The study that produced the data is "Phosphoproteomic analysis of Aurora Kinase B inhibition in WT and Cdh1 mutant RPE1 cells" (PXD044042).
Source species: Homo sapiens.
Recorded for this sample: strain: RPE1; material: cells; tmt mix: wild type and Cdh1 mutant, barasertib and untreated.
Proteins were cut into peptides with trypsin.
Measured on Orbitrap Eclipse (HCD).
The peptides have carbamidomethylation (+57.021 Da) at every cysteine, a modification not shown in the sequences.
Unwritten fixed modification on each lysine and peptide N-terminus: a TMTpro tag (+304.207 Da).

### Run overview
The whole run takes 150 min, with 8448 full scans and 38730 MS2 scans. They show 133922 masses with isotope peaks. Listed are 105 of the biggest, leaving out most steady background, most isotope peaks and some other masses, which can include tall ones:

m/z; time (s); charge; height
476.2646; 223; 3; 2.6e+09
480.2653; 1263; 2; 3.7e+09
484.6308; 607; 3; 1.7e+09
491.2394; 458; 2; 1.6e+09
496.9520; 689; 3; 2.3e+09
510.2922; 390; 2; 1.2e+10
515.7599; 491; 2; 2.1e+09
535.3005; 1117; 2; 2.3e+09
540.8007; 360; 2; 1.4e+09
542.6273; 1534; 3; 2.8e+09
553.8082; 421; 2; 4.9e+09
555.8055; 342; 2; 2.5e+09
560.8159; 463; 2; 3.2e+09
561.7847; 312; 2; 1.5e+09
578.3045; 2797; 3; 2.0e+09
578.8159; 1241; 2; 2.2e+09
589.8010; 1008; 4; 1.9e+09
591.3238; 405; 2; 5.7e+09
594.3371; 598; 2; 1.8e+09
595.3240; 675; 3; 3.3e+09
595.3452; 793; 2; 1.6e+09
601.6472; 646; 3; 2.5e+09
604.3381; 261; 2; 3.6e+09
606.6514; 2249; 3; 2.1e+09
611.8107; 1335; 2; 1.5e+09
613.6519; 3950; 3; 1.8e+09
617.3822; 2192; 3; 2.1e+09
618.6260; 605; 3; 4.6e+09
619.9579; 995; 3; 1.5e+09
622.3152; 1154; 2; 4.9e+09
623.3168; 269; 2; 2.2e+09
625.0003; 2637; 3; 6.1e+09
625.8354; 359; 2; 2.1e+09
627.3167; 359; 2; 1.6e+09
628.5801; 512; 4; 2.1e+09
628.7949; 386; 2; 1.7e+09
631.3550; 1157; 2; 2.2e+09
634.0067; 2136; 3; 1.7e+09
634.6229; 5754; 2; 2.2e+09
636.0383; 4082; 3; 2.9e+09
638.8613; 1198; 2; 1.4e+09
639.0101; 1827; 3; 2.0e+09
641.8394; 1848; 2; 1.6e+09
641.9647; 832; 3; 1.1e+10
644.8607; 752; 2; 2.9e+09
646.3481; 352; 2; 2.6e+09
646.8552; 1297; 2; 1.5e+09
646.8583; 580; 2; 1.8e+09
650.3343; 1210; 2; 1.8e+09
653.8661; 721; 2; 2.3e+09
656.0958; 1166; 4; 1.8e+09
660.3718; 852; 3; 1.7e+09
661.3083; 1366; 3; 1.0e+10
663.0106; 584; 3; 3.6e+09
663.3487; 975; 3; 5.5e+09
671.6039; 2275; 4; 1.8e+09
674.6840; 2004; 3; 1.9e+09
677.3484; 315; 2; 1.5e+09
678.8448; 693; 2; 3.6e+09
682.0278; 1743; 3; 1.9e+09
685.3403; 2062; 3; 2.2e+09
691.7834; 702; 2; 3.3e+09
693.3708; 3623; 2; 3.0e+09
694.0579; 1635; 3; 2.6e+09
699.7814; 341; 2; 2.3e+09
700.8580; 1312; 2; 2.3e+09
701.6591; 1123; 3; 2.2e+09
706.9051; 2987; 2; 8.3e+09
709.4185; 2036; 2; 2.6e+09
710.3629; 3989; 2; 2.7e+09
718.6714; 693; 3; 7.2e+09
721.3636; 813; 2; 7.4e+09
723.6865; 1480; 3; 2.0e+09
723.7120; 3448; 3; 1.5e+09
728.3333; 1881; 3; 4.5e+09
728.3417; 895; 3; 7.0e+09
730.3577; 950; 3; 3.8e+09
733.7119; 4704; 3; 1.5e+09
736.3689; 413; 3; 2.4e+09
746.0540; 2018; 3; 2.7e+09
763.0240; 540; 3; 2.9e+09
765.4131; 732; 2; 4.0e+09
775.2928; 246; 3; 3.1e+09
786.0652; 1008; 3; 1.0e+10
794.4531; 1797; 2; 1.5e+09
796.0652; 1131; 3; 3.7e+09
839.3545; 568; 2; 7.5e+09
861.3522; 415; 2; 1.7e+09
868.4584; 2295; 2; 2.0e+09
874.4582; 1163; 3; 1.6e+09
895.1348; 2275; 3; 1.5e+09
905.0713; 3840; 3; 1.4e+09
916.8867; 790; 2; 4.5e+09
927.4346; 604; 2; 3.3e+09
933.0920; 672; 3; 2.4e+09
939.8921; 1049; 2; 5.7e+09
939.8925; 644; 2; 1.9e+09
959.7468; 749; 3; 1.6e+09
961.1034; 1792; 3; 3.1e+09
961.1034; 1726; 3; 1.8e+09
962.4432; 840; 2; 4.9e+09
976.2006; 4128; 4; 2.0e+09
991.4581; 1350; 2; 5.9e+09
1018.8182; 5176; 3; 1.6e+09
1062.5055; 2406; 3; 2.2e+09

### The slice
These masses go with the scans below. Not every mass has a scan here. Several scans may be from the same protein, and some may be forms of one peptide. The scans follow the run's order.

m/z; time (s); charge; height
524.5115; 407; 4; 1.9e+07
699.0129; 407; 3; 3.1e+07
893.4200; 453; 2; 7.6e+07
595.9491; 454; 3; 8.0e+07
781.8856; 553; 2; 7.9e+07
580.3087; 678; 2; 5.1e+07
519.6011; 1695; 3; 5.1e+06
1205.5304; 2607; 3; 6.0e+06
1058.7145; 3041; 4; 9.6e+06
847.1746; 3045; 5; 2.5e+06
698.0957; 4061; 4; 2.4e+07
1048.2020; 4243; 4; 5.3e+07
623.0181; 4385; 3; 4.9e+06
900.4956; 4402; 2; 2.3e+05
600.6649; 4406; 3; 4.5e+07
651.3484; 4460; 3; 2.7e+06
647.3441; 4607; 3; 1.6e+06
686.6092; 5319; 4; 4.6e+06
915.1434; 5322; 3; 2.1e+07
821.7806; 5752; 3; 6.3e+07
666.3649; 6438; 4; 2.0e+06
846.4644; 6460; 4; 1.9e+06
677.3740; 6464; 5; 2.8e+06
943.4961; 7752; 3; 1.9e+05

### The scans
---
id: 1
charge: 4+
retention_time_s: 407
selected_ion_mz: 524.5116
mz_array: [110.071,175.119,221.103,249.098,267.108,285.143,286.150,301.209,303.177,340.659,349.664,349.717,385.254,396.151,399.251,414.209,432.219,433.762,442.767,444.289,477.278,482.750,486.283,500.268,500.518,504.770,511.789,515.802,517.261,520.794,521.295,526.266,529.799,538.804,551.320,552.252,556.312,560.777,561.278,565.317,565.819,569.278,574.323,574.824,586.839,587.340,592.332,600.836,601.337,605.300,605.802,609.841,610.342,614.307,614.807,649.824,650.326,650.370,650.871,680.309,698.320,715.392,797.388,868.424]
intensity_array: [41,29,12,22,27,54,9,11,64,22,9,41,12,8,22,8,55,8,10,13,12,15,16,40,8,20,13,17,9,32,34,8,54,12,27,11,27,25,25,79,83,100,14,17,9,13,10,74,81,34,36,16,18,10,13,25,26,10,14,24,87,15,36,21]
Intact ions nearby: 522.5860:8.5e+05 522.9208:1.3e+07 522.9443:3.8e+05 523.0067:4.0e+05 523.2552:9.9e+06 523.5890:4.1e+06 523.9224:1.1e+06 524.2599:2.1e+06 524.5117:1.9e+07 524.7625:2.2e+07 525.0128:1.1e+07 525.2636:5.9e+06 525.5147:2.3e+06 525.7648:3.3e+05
Explained peaks:
y1+	175.119
y2+	303.177
y3+	432.219
y4+	569.278
y4++	285.143
y5+	698.320
y5++	349.664
y6+	797.388
y7+	868.424
b9++	614.307
b10++	649.824
y2-NH3+	286.150
y3-H2O+	414.209
y4-NH3+	552.252
y5-H2O+	680.309
y5-H2O++	340.659
b4-H3PO4++	349.717
b5-H3PO4++	399.251
b6-H3PO4++	442.767
b6-H2O++	482.750
b7-H3PO4++	486.283
b7-H2O++	526.266
b8-H3PO4++	529.799
b9-H3PO4++	565.317
b9-H2O++	605.300
b10-H3PO4++	600.836
b11-H3PO4++	650.370
internal EH-H2O	249.098
internal EH	267.108
internal EHE	396.151
imm(H)	110.071
b9-H3PO4++ isotope	565.819
b10-H3PO4++ isotope	601.337
b9-H2O++ isotope	605.802
b9++ isotope	614.807
b10++ isotope	650.326
b11-H3PO4++ isotope	650.871
Ranking: {"RPAS[Phospho]VSSSAAVEHEQR": 0.99}
From: Interferon regulatory factor 2-binding protein 2 (IRF2BP2, Q7Z5L9)

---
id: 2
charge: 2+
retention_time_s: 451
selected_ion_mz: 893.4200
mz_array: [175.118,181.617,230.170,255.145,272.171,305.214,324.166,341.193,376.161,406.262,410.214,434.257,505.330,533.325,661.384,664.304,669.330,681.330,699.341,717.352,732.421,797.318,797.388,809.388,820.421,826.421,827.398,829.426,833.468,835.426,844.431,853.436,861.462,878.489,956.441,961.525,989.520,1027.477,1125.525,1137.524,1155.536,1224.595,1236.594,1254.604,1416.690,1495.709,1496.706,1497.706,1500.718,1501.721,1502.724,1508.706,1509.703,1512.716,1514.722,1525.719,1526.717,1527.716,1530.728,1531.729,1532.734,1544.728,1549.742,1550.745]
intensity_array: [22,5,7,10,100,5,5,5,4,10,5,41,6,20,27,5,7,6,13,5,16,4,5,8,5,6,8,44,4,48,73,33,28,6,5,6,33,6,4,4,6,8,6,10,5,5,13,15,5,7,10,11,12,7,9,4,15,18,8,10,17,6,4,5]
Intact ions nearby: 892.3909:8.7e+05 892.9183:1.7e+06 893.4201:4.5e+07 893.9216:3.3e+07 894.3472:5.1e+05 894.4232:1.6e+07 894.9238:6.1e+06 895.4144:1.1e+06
Explained peaks:
y1+	175.118
y2+	272.171
y7+	797.318
b1+	434.257
b2+	533.325
b3+	661.384
b4+	732.421
b5+	861.462
b6+	989.520
y2-NH3+	255.145
y3-H3PO4+	341.193
y7-H3PO4+	699.341
y8-H3PO4+	827.398
y9-H3PO4+	956.441
y10-H3PO4+	1027.477
y11-H3PO4+	1155.536
y12-H3PO4+	1254.604
b11-H3PO4+	1416.690
a1+	406.262
a2+	505.330
a5+	833.468
a6+	961.525
precursor-H3PO4++	844.431
tag ion	305.214
Ranking: {"EVQAEQPSSSS[Phospho]PR": 0.95}
From: RNA-binding motif protein, X-linked 2 (RBMX2, Q9Y388)

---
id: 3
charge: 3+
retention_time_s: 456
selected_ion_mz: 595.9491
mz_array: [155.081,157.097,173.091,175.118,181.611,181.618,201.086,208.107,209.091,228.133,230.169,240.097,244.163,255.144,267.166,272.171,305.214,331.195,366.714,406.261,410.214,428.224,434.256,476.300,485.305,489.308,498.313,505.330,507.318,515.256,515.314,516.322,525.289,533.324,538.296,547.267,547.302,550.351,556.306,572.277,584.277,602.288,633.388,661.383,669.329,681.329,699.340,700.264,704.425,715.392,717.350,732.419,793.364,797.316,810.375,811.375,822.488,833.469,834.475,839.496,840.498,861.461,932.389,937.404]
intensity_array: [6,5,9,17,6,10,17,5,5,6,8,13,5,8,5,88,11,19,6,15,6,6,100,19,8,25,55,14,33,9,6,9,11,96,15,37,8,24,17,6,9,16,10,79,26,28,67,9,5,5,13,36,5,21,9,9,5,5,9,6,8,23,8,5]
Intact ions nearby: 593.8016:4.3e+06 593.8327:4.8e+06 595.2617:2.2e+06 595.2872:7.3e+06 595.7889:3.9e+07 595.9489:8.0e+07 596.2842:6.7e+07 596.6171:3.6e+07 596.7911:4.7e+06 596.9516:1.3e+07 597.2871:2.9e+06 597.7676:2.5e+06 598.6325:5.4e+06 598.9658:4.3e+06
Same neutral mass as scan 2, at another charge and at about the same time. The peaks in common include that scan's b1+, b2+, b3+, b4+, b5+, y1+, y2+ and y7+.
Explained peaks:
y1+	175.118
y2+	272.171
y6+	700.264
y7+	797.316
b1+	434.256
b2+	533.324
b3+	661.383
b4+	732.419
b5+	861.461
y2-NH3+	255.144
y4-H3PO4+	428.224
y5-H3PO4+	515.256
y6-H3PO4+	602.288
y7-H3PO4+	699.340
b2-H2O+	515.314
b4-NH3+	715.392
a1+	406.261
a2+	505.330
a3+	633.388
a4+	704.425
a5+	833.469
internal AE-CO	173.091
internal AE	201.086
internal VQ	228.133
tag ion	305.214
Ranking: {"EVQAEQPSSSS[Phospho]PR": 0.85, "EVQAEQPSSS[Phospho]SPR": 0.10}
The fragments leave the site open.
From: RNA-binding motif protein, X-linked 2 (RBMX2, Q9Y388)

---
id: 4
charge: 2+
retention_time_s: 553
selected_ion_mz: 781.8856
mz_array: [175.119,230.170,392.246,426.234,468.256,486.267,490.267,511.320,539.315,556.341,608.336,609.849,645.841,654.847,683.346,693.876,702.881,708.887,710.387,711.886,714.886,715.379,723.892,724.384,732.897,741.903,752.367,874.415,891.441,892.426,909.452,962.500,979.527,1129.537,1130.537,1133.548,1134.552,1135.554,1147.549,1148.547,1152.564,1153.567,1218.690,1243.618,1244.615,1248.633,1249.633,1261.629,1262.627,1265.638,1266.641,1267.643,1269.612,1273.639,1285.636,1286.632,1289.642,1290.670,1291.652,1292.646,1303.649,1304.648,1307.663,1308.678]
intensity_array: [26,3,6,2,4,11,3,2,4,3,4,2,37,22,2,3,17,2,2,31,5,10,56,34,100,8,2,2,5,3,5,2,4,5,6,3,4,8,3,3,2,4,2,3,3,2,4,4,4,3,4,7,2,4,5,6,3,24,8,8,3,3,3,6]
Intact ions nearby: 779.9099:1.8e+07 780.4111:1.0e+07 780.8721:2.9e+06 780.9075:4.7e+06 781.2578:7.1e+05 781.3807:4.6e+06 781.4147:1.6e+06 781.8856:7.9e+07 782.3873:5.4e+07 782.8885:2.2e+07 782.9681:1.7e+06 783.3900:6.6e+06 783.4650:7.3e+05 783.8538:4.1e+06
Explained peaks:
y1+	175.119
y4+	486.267
b1+	392.246
b2+	539.315
y4-H2O+	468.256
b3-H3PO4+	608.336
b6-H3PO4+	979.527
b6-H3PO4++	490.267
b9-H3PO4+	1290.670
b9-H3PO4++	645.841
a2+	511.320
precursor-H3PO4++	732.897
Ranking: {"SFS[Phospho]SQRPVDR": 0.55, "SFSS[Phospho]QRPVDR": 0.40}
The fragments leave the site open.
From: Protein PRRC2C (PRRC2C, Q9Y520)

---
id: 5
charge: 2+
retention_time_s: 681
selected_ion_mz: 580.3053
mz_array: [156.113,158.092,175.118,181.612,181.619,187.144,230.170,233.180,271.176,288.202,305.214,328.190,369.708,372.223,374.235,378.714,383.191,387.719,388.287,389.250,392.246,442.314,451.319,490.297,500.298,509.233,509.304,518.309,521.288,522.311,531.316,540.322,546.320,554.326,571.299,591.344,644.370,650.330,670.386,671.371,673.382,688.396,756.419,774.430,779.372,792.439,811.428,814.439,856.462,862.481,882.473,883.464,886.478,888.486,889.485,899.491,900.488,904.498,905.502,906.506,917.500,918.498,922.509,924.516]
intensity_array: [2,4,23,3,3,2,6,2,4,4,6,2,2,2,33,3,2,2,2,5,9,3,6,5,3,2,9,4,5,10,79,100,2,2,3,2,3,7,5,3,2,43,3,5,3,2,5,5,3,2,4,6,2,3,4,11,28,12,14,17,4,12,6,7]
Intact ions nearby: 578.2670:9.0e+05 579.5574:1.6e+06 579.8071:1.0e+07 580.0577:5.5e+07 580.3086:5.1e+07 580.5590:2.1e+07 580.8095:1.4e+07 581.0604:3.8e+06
Explained peaks:
y1+	175.118
y2+	288.202
y3+	389.250
y4+	490.297
y5+	591.344
y6+	688.396
y1-NH3+	158.092
y2-NH3+	271.176
y3-NH3+	372.223
y6-H2O+	670.386
y6-NH3+	671.371
b4-H3PO4+	673.382
b5-H3PO4+	774.430
precursor-H3PO4++	531.316
precursor-H2O++	571.299
tag ion	305.214
Ranking: {"S[Phospho]PTTTLR": 0.99}
From: Zinc finger and BTB domain-containing protein 14 (ZBTB14, O43829)

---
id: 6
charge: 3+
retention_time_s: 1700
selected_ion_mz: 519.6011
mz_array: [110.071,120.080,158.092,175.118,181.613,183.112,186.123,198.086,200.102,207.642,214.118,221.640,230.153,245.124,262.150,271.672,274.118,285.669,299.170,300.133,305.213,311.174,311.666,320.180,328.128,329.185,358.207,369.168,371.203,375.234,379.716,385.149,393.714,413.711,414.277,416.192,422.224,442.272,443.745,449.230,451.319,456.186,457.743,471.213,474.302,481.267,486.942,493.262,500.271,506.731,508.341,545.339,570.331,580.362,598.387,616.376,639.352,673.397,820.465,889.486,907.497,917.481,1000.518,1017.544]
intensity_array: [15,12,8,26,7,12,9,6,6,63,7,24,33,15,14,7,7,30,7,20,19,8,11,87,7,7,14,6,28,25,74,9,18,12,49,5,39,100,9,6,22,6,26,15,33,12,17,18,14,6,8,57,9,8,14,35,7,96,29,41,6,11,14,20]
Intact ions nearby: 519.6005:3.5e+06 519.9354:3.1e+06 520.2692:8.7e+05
Explained peaks:
y1+	175.118
y2+	262.150
y3+	375.234
y4+	474.302
y5+	545.339
y6+	616.376
y7+	673.397
y8+	820.465
b1+	442.272
b1++	221.640
b2+	570.331
b2++	285.669
b3++	369.168
b5++	471.213
b6++	506.731
y1-NH3+	158.092
y2-NH3+	245.124
y3-NH3+	358.207
y9-H3PO4+	889.486
y10-H3PO4+	1017.544
b3-H3PO4+	639.352
b3-H3PO4++	320.180
b4-H3PO4++	393.714
b5-H3PO4++	422.224
b6-H3PO4++	457.743
b7-H3PO4++	493.262
a1+	414.277
precursor-H3PO4+++	486.942
internal GAA	200.102
internal GAAV	299.170
imm(H)	110.071
imm(F)	120.080
tag ion	305.213
Ranking: {"HQS[Phospho]FGAAVLSR": 0.99}
From: Rho guanine nucleotide exchange factor 16 (ARHGEF16, Q5VV41)

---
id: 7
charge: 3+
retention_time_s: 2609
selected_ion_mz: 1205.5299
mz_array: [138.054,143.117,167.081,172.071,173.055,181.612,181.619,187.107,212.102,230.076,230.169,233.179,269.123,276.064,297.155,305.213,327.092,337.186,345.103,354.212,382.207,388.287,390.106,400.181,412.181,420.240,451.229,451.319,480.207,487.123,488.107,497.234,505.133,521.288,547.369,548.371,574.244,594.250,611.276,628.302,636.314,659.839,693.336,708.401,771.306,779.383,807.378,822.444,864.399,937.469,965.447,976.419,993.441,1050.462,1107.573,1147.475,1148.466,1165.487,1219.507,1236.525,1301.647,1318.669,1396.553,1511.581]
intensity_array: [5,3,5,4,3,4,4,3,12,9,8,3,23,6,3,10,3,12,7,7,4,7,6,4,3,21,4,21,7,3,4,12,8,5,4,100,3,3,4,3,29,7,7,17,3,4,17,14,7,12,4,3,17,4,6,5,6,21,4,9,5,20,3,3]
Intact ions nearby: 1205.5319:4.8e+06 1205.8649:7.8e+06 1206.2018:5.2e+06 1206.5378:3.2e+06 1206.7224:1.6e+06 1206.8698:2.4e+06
Explained peaks:
y1+	451.319
y2+	548.371
y3+	708.401
y4+	822.444
y5+	937.469
y7+	1107.573
y9+	1318.669
y9++	659.839
b1+	420.240
b2+	521.288
b3+	636.314
b4+	693.336
b5+	807.378
b6+	864.399
b7+	993.441
b8+	1050.462
b9+	1165.487
b10+	1236.525
b11+	1396.553
b12+	1511.581
y9-NH3+	1301.647
b7-NH3+	976.419
b9-H2O+	1147.475
b9-NH3+	1148.466
b10-NH3+	1219.507
a5+	779.383
a7+	965.447
internal GN	172.071
internal DG	173.055
internal PN	212.102
internal DN	230.076
internal PNG	269.123
internal CD	276.064
internal DND	345.103
internal GIPN	382.207
internal CDN	390.106
internal NGLD	400.181
internal PNGLD	497.234
internal CDND	505.133
internal PNGLDN	611.276
tag ion	305.213
Ranking: {"DTDGNGEGDACDNDVDGDGIPNGLDNCPK": 0.99}
From: Thrombospondin-3 (THBS3, P49746)

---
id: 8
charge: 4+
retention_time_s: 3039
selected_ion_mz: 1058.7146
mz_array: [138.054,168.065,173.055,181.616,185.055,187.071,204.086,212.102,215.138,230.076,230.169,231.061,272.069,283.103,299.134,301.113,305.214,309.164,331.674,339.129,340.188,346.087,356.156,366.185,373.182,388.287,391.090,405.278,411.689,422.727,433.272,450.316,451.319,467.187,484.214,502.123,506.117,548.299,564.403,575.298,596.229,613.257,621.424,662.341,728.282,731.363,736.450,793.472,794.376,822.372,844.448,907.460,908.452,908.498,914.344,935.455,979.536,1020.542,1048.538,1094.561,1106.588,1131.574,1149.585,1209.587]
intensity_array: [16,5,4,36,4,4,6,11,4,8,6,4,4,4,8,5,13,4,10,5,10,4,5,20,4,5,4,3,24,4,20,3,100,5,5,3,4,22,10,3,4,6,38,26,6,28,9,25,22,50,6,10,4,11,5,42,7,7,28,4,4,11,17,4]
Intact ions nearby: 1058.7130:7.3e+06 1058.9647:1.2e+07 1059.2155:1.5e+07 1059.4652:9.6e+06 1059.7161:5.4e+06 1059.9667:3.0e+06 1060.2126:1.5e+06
Explained peaks:
y1+	451.319
y2+	564.403
y3+	621.424
y4+	736.450
y5+	793.472
y6+	908.498
y7+	979.536
y8+	1094.561
y9+	1209.587
b1+	433.272
b2+	548.299
b3+	662.341
b4+	822.372
b5+	935.455
b6+	1048.538
b7+	1149.585
b7-H2O+	1131.574
a1+	405.278
a4+	794.376
a5+	907.460
a6+	1020.542
internal DG	173.055
internal DA	187.071
internal PN	212.102
internal LT	215.138
internal DN	230.076
internal DD	231.061
internal PNS	299.134
internal ADN	301.113
internal DDD	346.087
internal PNSG	356.156
internal CDD	391.090
internal PNSGQ	484.214
internal CDDD	506.117
internal PNSGQE	613.257
tag ion	305.214
Ranking: {"QDNCLLTPNSGQEDADNDGVGDQCDDDADGDGIK": 0.90}
From: Thrombospondin-3 (THBS3, P49746)

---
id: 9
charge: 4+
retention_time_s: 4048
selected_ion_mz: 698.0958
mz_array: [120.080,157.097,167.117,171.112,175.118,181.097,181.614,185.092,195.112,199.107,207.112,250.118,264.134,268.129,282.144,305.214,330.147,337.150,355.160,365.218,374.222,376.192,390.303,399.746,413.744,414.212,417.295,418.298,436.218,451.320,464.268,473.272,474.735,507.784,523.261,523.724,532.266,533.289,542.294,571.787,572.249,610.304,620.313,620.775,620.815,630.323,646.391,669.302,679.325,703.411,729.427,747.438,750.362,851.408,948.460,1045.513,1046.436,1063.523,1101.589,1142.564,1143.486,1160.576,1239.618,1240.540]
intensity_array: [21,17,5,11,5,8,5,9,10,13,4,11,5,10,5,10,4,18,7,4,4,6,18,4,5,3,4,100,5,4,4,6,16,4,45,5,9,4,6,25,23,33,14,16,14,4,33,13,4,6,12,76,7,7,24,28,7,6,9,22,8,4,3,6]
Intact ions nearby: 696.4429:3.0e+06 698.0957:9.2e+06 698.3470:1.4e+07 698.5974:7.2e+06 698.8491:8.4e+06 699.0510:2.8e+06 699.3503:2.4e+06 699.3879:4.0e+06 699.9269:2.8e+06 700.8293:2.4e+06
Explained peaks:
y1+	175.118
y3+	376.192
y5+	610.304
y9+	1046.436
y9++	523.724
y10+	1143.486
y10++	572.249
y11+	1240.540
y11++	620.775
y12++	669.302
b1+	418.298
b3+	646.391
b4+	747.438
y6-H3PO4+	679.325
y7-H3PO4+	750.362
y8-H3PO4+	851.408
y9-H3PO4+	948.460
y9-H3PO4++	474.735
y10-H3PO4+	1045.513
y10-H3PO4++	523.261
y11-H3PO4+	1142.564
y11-H3PO4++	571.787
y12-H3PO4+	1239.618
y12-H3PO4++	620.313
b4-H2O+	729.427
b8-H2O+	1101.589
a1+	390.303
internal SP-CO	157.097
internal PP-CO	167.117
internal TP-CO	171.112
internal TP-H2O	181.097
internal SP	185.092
internal PP	195.112
internal TP	199.107
internal SPP-H2O	264.134
internal SPP	282.144
internal PMT	330.147
imm(F)	120.080
tag ion	305.214
y12-H3PO4++ isotope	620.815
Ranking: {"IPMTPTSSFVSPPPPTAS[Phospho]PHSNR": 0.98}
From: Interferon regulatory factor 2-binding protein 2 (IRF2BP2, Q7Z5L9)

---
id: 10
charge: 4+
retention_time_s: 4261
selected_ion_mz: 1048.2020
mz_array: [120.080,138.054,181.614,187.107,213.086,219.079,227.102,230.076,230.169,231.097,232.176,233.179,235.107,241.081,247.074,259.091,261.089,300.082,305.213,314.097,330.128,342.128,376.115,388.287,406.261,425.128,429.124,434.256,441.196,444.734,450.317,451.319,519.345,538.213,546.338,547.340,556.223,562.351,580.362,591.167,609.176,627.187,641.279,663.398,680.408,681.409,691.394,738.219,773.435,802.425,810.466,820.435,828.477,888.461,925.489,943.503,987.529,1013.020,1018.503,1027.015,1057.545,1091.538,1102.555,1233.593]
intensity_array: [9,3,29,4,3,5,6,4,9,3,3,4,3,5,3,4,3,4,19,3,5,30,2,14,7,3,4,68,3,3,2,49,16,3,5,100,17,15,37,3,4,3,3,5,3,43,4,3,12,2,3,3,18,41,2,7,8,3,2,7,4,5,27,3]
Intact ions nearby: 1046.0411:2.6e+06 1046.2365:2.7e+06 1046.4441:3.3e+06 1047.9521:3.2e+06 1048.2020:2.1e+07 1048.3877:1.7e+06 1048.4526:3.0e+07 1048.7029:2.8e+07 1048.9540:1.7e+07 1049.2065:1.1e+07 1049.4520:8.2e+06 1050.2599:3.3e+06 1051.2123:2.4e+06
Explained peaks:
y1+	451.319
y2+	580.362
y3+	681.409
y4+	828.477
y5+	943.503
y6+	1057.545
b1+	434.256
b2+	547.340
b4+	773.435
b5+	888.461
b6+	987.529
b7+	1102.555
b8+	1233.593
b12++	1027.015
b13++	1091.538
y2-H2O+	562.351
y3-H2O+	663.398
y4-H2O+	810.466
y5-H2O+	925.489
b12-NH3++	1018.503
a1+	406.261
a2+	519.345
internal TE-H2O	213.086
internal DM-CO	219.079
internal PE	227.102
internal ND	230.076
internal TE	231.097
internal EE-H2O	241.081
internal DM	247.074
internal EE	259.091
internal ME	261.089
internal DVD	330.128
internal PED	342.128
internal DME	376.115
internal PEDV	441.196
internal PEDVD	556.223
internal EEK	691.394
internal EEEK	820.435
imm(F)	120.080
tag ion	305.213
Ranking: {"EIPEDVDMEEEKES[Phospho]EDS[Phospho]DEENDFTEK": 0.99}
From: WD repeat-containing protein 75 (WDR75, Q8IWA0)

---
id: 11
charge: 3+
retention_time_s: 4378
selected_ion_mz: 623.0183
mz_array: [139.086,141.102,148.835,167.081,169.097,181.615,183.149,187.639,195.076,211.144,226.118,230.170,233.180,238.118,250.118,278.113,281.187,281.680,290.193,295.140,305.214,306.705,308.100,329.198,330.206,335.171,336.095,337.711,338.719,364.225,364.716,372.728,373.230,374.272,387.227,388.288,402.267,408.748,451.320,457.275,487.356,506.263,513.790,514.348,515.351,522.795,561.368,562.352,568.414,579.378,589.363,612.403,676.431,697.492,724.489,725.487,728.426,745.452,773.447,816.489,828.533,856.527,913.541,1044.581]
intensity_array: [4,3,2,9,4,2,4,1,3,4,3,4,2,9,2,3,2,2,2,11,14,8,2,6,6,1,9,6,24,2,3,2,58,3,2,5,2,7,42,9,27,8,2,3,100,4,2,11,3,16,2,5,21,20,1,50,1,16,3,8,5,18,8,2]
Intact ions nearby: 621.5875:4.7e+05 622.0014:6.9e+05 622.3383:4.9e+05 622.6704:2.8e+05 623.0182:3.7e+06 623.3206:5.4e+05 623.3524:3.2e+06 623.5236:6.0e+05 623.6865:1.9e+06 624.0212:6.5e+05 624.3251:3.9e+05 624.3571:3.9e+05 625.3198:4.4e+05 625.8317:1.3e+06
Explained peaks:
y1+	451.320
y2+	579.378
y2++	290.193
y3+	676.431
y3++	338.719
y6++	506.263
b1+	402.267
b2+	515.351
b3+	612.403
b4+	725.487
b5+	856.527
y2-H2O+	561.368
y2-NH3+	562.352
y2-NH3++	281.680
y3-NH3++	330.206
y4-H3PO4+	745.452
y4-H3PO4++	373.230
y5-H3PO4+	816.489
y5-H3PO4++	408.748
y6-H3PO4+	913.541
y6-H3PO4++	457.275
y7-H3PO4+	1044.581
y7-H3PO4++	522.795
a1+	374.272
a2+	487.356
a4+	697.492
a5+	828.533
internal PA-CO	141.102
internal PA	169.097
internal IP-CO	183.149
internal IP	211.144
internal PQ	226.118
internal PAS[Phospho]	336.095
tag ion	305.214
Ranking: {"PIPIMPAS[Phospho]PQK": 0.99}
From: Dynamin-1-like protein (DNM1L, O00429)

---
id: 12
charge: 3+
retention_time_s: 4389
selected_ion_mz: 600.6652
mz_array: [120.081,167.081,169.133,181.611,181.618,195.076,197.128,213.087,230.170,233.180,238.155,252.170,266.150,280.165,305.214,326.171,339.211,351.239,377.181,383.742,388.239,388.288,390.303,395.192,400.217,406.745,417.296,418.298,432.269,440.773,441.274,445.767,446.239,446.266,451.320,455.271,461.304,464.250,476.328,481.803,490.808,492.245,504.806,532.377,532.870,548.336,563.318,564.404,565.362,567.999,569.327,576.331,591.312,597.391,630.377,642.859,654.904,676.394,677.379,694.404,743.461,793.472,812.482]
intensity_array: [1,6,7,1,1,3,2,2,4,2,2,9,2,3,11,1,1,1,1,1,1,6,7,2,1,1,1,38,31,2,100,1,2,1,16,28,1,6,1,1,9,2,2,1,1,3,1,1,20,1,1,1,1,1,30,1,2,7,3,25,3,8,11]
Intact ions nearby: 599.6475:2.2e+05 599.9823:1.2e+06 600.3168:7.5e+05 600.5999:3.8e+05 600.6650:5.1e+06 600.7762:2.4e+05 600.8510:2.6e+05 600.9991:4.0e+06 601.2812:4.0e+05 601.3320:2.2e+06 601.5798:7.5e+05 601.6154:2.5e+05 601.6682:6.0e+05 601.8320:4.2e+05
Explained peaks:
y1+	451.320
y2+	565.362
y3+	694.404
y4+	793.472
y5++	445.767
b1+	418.298
b3+	630.377
b4+	743.461
y2-NH3+	548.336
y3-H2O+	676.394
y3-NH3+	677.379
y4-H2O++	388.239
y9-H3PO4++	642.859
b5-H3PO4+	812.482
a1+	390.303
internal PDL	326.171
tag ion	305.214
y5++ isotope	446.266
Ranking: {"LPDLS[Phospho]PVENK": 0.99}
From: Protein PRRC2C (PRRC2C, Q9Y520)

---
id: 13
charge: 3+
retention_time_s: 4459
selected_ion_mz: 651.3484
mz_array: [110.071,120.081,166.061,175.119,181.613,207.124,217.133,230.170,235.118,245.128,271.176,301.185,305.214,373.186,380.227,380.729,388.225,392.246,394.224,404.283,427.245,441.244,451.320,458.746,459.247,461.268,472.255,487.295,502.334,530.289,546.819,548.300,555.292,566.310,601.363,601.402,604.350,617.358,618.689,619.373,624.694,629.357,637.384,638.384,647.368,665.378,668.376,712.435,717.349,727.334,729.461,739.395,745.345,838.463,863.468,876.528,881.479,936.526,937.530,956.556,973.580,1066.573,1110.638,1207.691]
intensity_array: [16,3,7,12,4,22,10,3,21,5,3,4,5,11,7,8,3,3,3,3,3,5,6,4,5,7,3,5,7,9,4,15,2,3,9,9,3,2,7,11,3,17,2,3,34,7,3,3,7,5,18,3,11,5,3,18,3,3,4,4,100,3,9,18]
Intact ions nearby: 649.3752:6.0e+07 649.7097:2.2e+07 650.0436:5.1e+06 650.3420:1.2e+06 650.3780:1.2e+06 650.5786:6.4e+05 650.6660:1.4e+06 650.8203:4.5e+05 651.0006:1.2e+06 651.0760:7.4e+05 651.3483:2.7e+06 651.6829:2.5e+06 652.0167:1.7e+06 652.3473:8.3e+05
Explained peaks:
y1+	175.119
y4+	502.334
y5+	601.402
y6+	729.461
y7+	876.528
y8+	973.580
y8++	487.295
y9+	1110.638
y10+	1207.691
y10++	604.350
b1+	392.246
b4+	745.345
y2-NH3+	271.176
y6-NH3+	712.435
y8-NH3+	956.556
y9-H2O++	546.819
b2-H3PO4+	461.268
b3-H3PO4+	548.300
b4-H3PO4+	647.368
b4-H2O+	727.334
b6-H3PO4+	881.479
b6-H3PO4++	441.244
a4+	717.349
precursor-H3PO4+++	618.689
internal PH-CO	207.124
internal PF-CO	217.133
internal PH	235.118
internal PF	245.128
internal PFQ	373.186
internal PFQV	472.255
imm(H)	110.071
imm(F)	120.081
tag ion	305.214
Ranking: {"SS[Phospho]SVPHPFQVTLLR": 0.90, "SSS[Phospho]VPHPFQVTLLR": 0.05}
The fragments leave the site open.
From: Rho guanine nucleotide exchange factor 16 (ARHGEF16, Q5VV41)

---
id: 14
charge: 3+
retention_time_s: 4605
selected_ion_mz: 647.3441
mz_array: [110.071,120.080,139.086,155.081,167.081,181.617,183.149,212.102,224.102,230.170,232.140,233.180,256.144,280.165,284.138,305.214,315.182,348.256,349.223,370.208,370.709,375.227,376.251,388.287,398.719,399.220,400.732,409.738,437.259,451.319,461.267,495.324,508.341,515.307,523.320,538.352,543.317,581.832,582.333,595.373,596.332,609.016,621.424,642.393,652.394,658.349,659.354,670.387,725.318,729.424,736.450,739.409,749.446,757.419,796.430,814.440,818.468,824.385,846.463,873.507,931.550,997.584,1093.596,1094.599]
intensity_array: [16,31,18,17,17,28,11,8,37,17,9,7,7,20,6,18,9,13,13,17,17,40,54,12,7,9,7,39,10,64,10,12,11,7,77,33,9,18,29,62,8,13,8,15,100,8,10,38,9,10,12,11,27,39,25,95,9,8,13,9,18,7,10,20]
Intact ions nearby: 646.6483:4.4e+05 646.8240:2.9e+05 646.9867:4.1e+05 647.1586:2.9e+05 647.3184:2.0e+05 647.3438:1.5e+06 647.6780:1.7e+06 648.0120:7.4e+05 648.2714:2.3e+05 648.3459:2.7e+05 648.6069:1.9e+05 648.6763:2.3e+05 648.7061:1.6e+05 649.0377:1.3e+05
Explained peaks:
y1+	451.319
y2+	538.352
y3+	595.373
y4+	652.394
y5+	749.446
y5++	375.227
b1+	376.251
b2+	523.320
b3+	670.387
b4+	757.419
b5+	814.440
y6-H3PO4+	818.468
y6-H3PO4++	409.738
y7-H3PO4+	931.550
y9-H3PO4++	543.317
b4-H2O+	739.409
b5-H2O+	796.430
b8-H3PO4+	1093.596
a1+	348.256
a2+	495.324
a3+	642.393
a4+	729.424
internal GP	155.081
internal PGG	212.102
imm(F)	120.080
tag ion	305.214
Ranking: {"AFFSGPLS[Phospho]PGGSK": 0.99}
From: Actin remodeling regulator NHS (NHS, Q6T4R5)

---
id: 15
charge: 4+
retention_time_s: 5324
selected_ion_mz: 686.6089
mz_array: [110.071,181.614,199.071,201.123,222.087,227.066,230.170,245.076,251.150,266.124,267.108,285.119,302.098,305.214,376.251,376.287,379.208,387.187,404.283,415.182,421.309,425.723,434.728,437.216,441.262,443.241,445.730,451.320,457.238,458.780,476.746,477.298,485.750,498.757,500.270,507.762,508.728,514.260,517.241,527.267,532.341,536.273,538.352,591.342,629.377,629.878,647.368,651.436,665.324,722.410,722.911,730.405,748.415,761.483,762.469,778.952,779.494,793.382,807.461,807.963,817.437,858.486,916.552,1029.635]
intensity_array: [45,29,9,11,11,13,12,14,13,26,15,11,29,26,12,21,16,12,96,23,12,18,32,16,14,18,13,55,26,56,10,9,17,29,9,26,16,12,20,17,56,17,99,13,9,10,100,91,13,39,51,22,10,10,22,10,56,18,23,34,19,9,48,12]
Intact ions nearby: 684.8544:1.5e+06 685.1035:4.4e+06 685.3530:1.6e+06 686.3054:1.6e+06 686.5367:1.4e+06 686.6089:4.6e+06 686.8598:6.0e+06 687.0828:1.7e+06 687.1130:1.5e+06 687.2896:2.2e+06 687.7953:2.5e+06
Explained peaks:
y1+	451.320
y2+	538.352
y3+	651.436
y4+	779.494
y5+	916.552
y5++	458.780
y6+	1029.635
y8++	629.377
y10++	722.410
y11++	778.952
y12++	807.461
b1+	404.283
b2+	532.341
b3+	647.368
b4+	748.415
y4-H2O+	761.483
y4-NH3+	762.469
b4-H2O+	730.405
b5-H3PO4+	817.437
a1+	376.287
internal LS	201.123
internal ED-H2O	227.066
internal ED	245.076
internal IH	251.150
internal HQ	266.124
internal GED	302.098
internal IHQ	379.208
internal LGED	415.182
imm(H)	110.071
tag ion	305.214
y8++ isotope	629.878
y10++ isotope	722.911
y12++ isotope	807.963
Ranking: {"VQDTS[Phospho]NTGLGEDIIHQLSK": 0.75, "VQDTSNT[Phospho]GLGEDIIHQLSK": 0.20}
The fragments leave the site open.
From: WD repeat-containing protein 75 (WDR75, Q8IWA0)

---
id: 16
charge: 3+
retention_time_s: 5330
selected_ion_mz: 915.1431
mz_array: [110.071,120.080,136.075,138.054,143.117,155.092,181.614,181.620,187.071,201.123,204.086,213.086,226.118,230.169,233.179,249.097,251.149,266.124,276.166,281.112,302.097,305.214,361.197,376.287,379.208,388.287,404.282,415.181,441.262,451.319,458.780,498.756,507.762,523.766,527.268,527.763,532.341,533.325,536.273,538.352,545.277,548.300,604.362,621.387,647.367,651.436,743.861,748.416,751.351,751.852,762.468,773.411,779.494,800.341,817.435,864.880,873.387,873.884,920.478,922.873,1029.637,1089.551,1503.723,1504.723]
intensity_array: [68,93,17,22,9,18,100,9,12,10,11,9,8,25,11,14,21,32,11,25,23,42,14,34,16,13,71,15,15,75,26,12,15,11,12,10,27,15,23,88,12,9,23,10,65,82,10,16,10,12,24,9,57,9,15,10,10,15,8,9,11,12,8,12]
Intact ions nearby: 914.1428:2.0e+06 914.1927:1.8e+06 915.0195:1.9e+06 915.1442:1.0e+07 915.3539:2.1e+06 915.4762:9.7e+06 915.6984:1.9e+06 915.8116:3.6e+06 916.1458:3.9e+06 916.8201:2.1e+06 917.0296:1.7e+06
Explained peaks:
y1+	451.319
y2+	538.352
y3+	651.436
y4+	779.494
y5++	458.780
y6+	1029.637
b1+	404.282
b2+	532.341
b3+	647.367
b4+	748.416
y4-NH3+	762.468
b5-H3PO4+	817.435
b8-H3PO4+	1089.551
b12-H3PO4+	1503.723
a1+	376.287
internal GE	187.071
internal LS	201.123
internal IH	251.149
internal HQ	266.124
internal GED	302.097
internal IHQ	379.208
internal LGED	415.181
imm(H)	110.071
tag ion	305.214
b12-H3PO4+ isotope	1504.723
Ranking: {"VQDTS[Phospho]NTGLGEDIIHQLSK": 0.70, "VQDTSNT[Phospho]GLGEDIIHQLSK": 0.25}
The fragments leave the site open.
From: WD repeat-containing protein 75 (WDR75, Q8IWA0)

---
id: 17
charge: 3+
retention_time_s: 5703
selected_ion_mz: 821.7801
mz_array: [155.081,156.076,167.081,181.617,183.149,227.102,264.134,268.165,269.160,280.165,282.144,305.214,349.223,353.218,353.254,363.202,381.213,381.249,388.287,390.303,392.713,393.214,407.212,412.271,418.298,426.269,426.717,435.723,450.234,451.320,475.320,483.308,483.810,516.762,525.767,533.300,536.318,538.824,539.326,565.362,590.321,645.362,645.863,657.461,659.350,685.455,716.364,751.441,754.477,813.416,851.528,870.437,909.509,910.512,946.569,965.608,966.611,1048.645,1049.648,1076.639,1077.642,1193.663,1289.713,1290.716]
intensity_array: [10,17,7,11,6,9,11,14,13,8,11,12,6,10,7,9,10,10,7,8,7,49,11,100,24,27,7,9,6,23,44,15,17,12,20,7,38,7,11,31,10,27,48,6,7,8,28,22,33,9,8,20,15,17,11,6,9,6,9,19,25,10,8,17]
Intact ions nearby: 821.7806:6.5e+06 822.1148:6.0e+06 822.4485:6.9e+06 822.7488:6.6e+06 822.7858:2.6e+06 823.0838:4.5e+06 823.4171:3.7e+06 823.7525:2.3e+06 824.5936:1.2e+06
Explained peaks:
y1+	451.320
y2+	565.362
y3+	751.441
y5+	909.509
y9+	1289.713
y9++	645.362
b1+	418.298
b2+	475.320
b4+	685.455
b5-H3PO4+	754.477
b6-H3PO4+	851.528
b8-H3PO4+	1076.639
a1+	390.303
a4+	657.461
internal PPS-H2O	264.134
internal GPI	268.165
internal PPS	282.144
internal PPSV	381.213
tag ion	305.214
y5+ isotope	910.512
b8-H3PO4+ isotope	1077.642
Ranking: {"LGPIS[Phospho]PPQPPSVSAWNK": 0.99}
From: Protein PRRC2C (PRRC2C, Q9Y520)

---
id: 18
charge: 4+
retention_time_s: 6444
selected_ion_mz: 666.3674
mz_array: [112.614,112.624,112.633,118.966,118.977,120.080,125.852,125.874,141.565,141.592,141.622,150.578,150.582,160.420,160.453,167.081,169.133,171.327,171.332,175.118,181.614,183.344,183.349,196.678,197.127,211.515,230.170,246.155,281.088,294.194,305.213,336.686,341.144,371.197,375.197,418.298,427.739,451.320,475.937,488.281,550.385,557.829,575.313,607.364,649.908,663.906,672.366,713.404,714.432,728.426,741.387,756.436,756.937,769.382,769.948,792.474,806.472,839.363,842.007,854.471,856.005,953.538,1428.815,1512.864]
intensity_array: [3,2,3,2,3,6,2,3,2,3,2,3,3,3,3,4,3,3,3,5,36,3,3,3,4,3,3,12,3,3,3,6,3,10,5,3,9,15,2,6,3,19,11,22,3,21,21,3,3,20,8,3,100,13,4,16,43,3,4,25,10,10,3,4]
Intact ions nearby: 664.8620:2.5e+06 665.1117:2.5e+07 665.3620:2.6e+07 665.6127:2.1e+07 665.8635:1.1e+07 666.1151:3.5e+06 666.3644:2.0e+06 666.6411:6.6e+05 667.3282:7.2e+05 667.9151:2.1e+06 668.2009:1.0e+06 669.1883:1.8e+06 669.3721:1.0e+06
Explained peaks:
y1+	175.118
y2+	246.155
y3+	375.197
y4+	488.281
y5+	575.313
y6+	672.366
y6++	336.686
y7+	839.363
b1+	418.298
b7++	557.829
b8++	607.364
b9++	663.906
b10++	728.426
b11+	1512.864
b11++	756.937
b12++	806.472
b13++	856.005
y7-H3PO4+	741.387
y7-H3PO4++	371.197
y8-H3PO4+	854.471
y8-H3PO4++	427.739
y9-H3PO4+	953.538
internal LS[Phospho]	281.088
internal PQD	341.144
tag ion	305.213
Ranking: {"LLSRPQDVLEGVVLS[Phospho]PSLEAR": 0.99}
From: ATPase family AAA domain-containing protein 3C (ATAD3C, Q5T2N8) (or a close relative)

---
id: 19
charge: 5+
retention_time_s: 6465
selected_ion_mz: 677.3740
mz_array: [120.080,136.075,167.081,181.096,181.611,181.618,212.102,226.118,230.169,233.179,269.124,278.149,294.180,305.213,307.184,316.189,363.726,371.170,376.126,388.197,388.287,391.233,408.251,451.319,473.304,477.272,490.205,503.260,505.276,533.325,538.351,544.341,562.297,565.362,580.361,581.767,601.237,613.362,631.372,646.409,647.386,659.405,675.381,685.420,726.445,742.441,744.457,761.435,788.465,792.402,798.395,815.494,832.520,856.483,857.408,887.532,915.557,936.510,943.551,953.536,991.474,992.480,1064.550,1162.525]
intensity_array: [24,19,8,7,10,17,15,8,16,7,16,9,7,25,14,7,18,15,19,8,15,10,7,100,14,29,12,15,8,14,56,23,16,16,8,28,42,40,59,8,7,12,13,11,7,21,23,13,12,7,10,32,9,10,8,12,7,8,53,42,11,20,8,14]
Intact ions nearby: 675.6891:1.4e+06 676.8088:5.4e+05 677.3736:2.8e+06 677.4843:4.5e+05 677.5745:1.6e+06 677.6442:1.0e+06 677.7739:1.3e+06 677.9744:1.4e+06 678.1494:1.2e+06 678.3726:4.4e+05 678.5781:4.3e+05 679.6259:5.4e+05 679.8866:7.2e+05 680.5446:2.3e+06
Explained peaks:
y1+	451.319
y2+	538.351
y3+	685.420
y4+	742.441
y5+	856.483
y6+	953.536
y6++	477.272
b2+	473.304
b3+	544.341
b4+	631.372
b5+	744.457
b6+	815.494
b7+	943.551
y6-NH3+	936.510
b4-H2O+	613.362
b5-H2O+	726.445
a7+	915.557
internal PN	212.102
internal QP	226.118
internal PNG	269.124
internal PPV	294.180
internal PPT[Phospho]	376.126
internal PPPV	391.233
internal PPPVN	505.276
internal PPPVNG	562.297
internal PPT[Phospho]PQ	601.237
imm(F)	120.080
tag ion	305.213
Ranking: {"PAASLAQPPT[Phospho]PQPPPVNGILVPNGFSK": 0.90}
From: Interferon regulatory factor 2-binding protein 2 (IRF2BP2, Q7Z5L9)

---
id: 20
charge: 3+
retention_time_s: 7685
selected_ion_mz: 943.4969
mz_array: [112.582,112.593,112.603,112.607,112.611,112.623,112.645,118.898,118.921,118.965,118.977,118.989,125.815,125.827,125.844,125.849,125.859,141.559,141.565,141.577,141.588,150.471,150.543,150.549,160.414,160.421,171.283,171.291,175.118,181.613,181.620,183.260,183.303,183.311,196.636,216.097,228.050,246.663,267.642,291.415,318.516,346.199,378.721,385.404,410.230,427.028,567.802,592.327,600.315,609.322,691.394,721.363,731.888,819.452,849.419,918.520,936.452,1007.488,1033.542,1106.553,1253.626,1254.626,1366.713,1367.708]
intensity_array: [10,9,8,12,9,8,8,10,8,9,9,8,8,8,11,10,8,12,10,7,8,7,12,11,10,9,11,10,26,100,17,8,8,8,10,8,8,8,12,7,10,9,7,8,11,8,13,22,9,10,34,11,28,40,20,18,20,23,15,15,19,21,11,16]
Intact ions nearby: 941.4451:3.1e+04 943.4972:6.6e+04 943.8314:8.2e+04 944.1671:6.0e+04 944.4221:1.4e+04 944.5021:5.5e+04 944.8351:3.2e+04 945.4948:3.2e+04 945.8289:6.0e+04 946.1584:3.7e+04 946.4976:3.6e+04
Explained peaks:
y1+	175.118
y6+	721.363
y8+	849.419
y9+	936.452
y10+	1007.488
y11+	1106.553
y12+	1253.626
y13+	1366.713
b3+	592.327
b4+	691.394
b5+	819.452
b6+	918.520
b7+	1033.542
y14-NH3++	731.888
internal ASG	216.097
y12+ isotope	1254.626
y13+ isotope	1367.708
Ranking: {"GETVQVDTTNILFVASGAFNGLDR": 0.99}
From: ATP-dependent clpX-like chaperone, mitochondrial (CLPX, O76031)

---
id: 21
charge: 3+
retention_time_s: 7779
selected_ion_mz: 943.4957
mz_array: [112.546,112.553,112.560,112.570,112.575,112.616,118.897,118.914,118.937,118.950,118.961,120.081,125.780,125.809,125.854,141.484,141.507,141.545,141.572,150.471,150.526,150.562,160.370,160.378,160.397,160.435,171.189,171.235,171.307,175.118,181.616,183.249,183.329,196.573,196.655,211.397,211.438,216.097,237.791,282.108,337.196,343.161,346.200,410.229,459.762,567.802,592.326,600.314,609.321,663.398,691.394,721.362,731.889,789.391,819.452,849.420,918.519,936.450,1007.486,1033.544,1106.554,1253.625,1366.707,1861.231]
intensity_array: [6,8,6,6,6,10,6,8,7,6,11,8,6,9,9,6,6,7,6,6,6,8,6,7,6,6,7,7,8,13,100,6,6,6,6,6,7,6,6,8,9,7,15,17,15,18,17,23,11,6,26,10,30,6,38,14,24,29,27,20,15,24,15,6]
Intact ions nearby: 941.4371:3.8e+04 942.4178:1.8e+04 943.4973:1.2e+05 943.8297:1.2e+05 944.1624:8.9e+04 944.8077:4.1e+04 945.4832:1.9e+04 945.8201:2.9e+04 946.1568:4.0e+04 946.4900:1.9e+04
The same precursor as scan 20, but 2 min later. The peaks in common include scan 20's y1+, y6+, y8+, y9+, y10+, y11+, y12+ and y13+.
Explained peaks:
y1+	175.118
y6+	721.362
y8+	849.420
y9+	936.450
y10+	1007.486
y11+	1106.554
y12+	1253.625
y13+	1366.707
b3+	592.326
b4+	691.394
b5+	819.452
b6+	918.519
b7+	1033.544
y14-NH3++	731.889
a4+	663.398
internal ASG	216.097
internal QVD	343.161
imm(F)	120.081
Ranking: {"GETVQVDTTNILFVASGAFNGLDR": 0.99}
From: ATP-dependent clpX-like chaperone, mitochondrial (CLPX, O76031)

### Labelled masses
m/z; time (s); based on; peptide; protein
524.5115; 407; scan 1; RPAS[Phospho]VSSSAAVEHEQR; IRF2BP2
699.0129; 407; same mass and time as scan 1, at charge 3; RPAS[Phospho]VSSSAAVEHEQR; IRF2BP2
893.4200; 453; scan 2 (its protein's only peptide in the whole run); EVQAEQPSSSS[Phospho]PR; RBMX2 (rests on one peptide)
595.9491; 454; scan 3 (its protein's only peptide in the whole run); EVQAEQPSSSS[Phospho]PR (site uncertain); RBMX2 (rests on one peptide)
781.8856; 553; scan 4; SFS[Phospho]SQRPVDR (site uncertain); PRRC2C
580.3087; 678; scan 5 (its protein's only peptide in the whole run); S[Phospho]PTTTLR; ZBTB14 (rests on one peptide)
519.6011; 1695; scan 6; HQS[Phospho]FGAAVLSR; ARHGEF16
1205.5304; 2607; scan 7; DTDGNGEGDACDNDVDGDGIPNGLDNCPK; THBS3
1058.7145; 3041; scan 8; QDNCLLTPNSGQEDADNDGVGDQCDDDADGDGIK; THBS3
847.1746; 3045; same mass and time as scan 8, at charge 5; QDNCLLTPNSGQEDADNDGVGDQCDDDADGDGIK; THBS3
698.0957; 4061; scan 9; IPMTPTSSFVSPPPPTAS[Phospho]PHSNR; IRF2BP2
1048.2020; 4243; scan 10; EIPEDVDMEEEKES[Phospho]EDS[Phospho]DEENDFTEK; WDR75
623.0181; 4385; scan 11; PIPIMPAS[Phospho]PQK; DNM1L
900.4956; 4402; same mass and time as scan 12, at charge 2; LPDLS[Phospho]PVENK; PRRC2C
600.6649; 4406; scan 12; LPDLS[Phospho]PVENK; PRRC2C
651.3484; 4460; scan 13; SS[Phospho]SVPHPFQVTLLR (site uncertain); ARHGEF16
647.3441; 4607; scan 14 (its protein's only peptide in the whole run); AFFSGPLS[Phospho]PGGSK; NHS (rests on one peptide)
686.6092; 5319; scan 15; VQDTS[Phospho]NTGLGEDIIHQLSK (site uncertain); WDR75
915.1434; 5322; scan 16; VQDTS[Phospho]NTGLGEDIIHQLSK (site uncertain); WDR75
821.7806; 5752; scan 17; LGPIS[Phospho]PPQPPSVSAWNK; PRRC2C
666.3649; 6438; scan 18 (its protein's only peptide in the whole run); LLSRPQDVLEGVVLS[Phospho]PSLEAR; ATAD3C (or a close relative) (rests on one peptide)
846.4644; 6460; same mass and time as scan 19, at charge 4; PAASLAQPPT[Phospho]PQPPPVNGILVPNGFSK; IRF2BP2
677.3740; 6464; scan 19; PAASLAQPPT[Phospho]PQPPPVNGILVPNGFSK; IRF2BP2
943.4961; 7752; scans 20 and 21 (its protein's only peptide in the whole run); GETVQVDTTNILFVASGAFNGLDR; CLPX (rests on one peptide)

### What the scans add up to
- Scans 1, 9 and 19: 3 peptides of Interferon regulatory factor 2-binding protein 2 (IRF2BP2, Q7Z5L9). These scans cover residues 138-164, 237-252 and 389-411 of its 587 residues.
- Scans 4, 12 and 17: 3 peptides of Protein PRRC2C (PRRC2C, Q9Y520). These scans cover residues 1542-1551, 2009-2025 and 2101-2110 of its 2896 residues.
- Scans 6 and 13: 2 peptides of Rho guanine nucleotide exchange factor 16 (ARHGEF16, Q5VV41). These scans cover residues 105-115 and 576-589 of its 709 residues.
- Scans 7 and 8: 2 peptides of Thrombospondin-3 (THBS3, P49746). These scans cover residues 480-513 and 552-580 of its 956 residues.
- Scans 10, 15 and 16: 2 peptides of WD repeat-containing protein 75 (WDR75, Q8IWA0). These scans cover residues 766-810 of its 830 residues.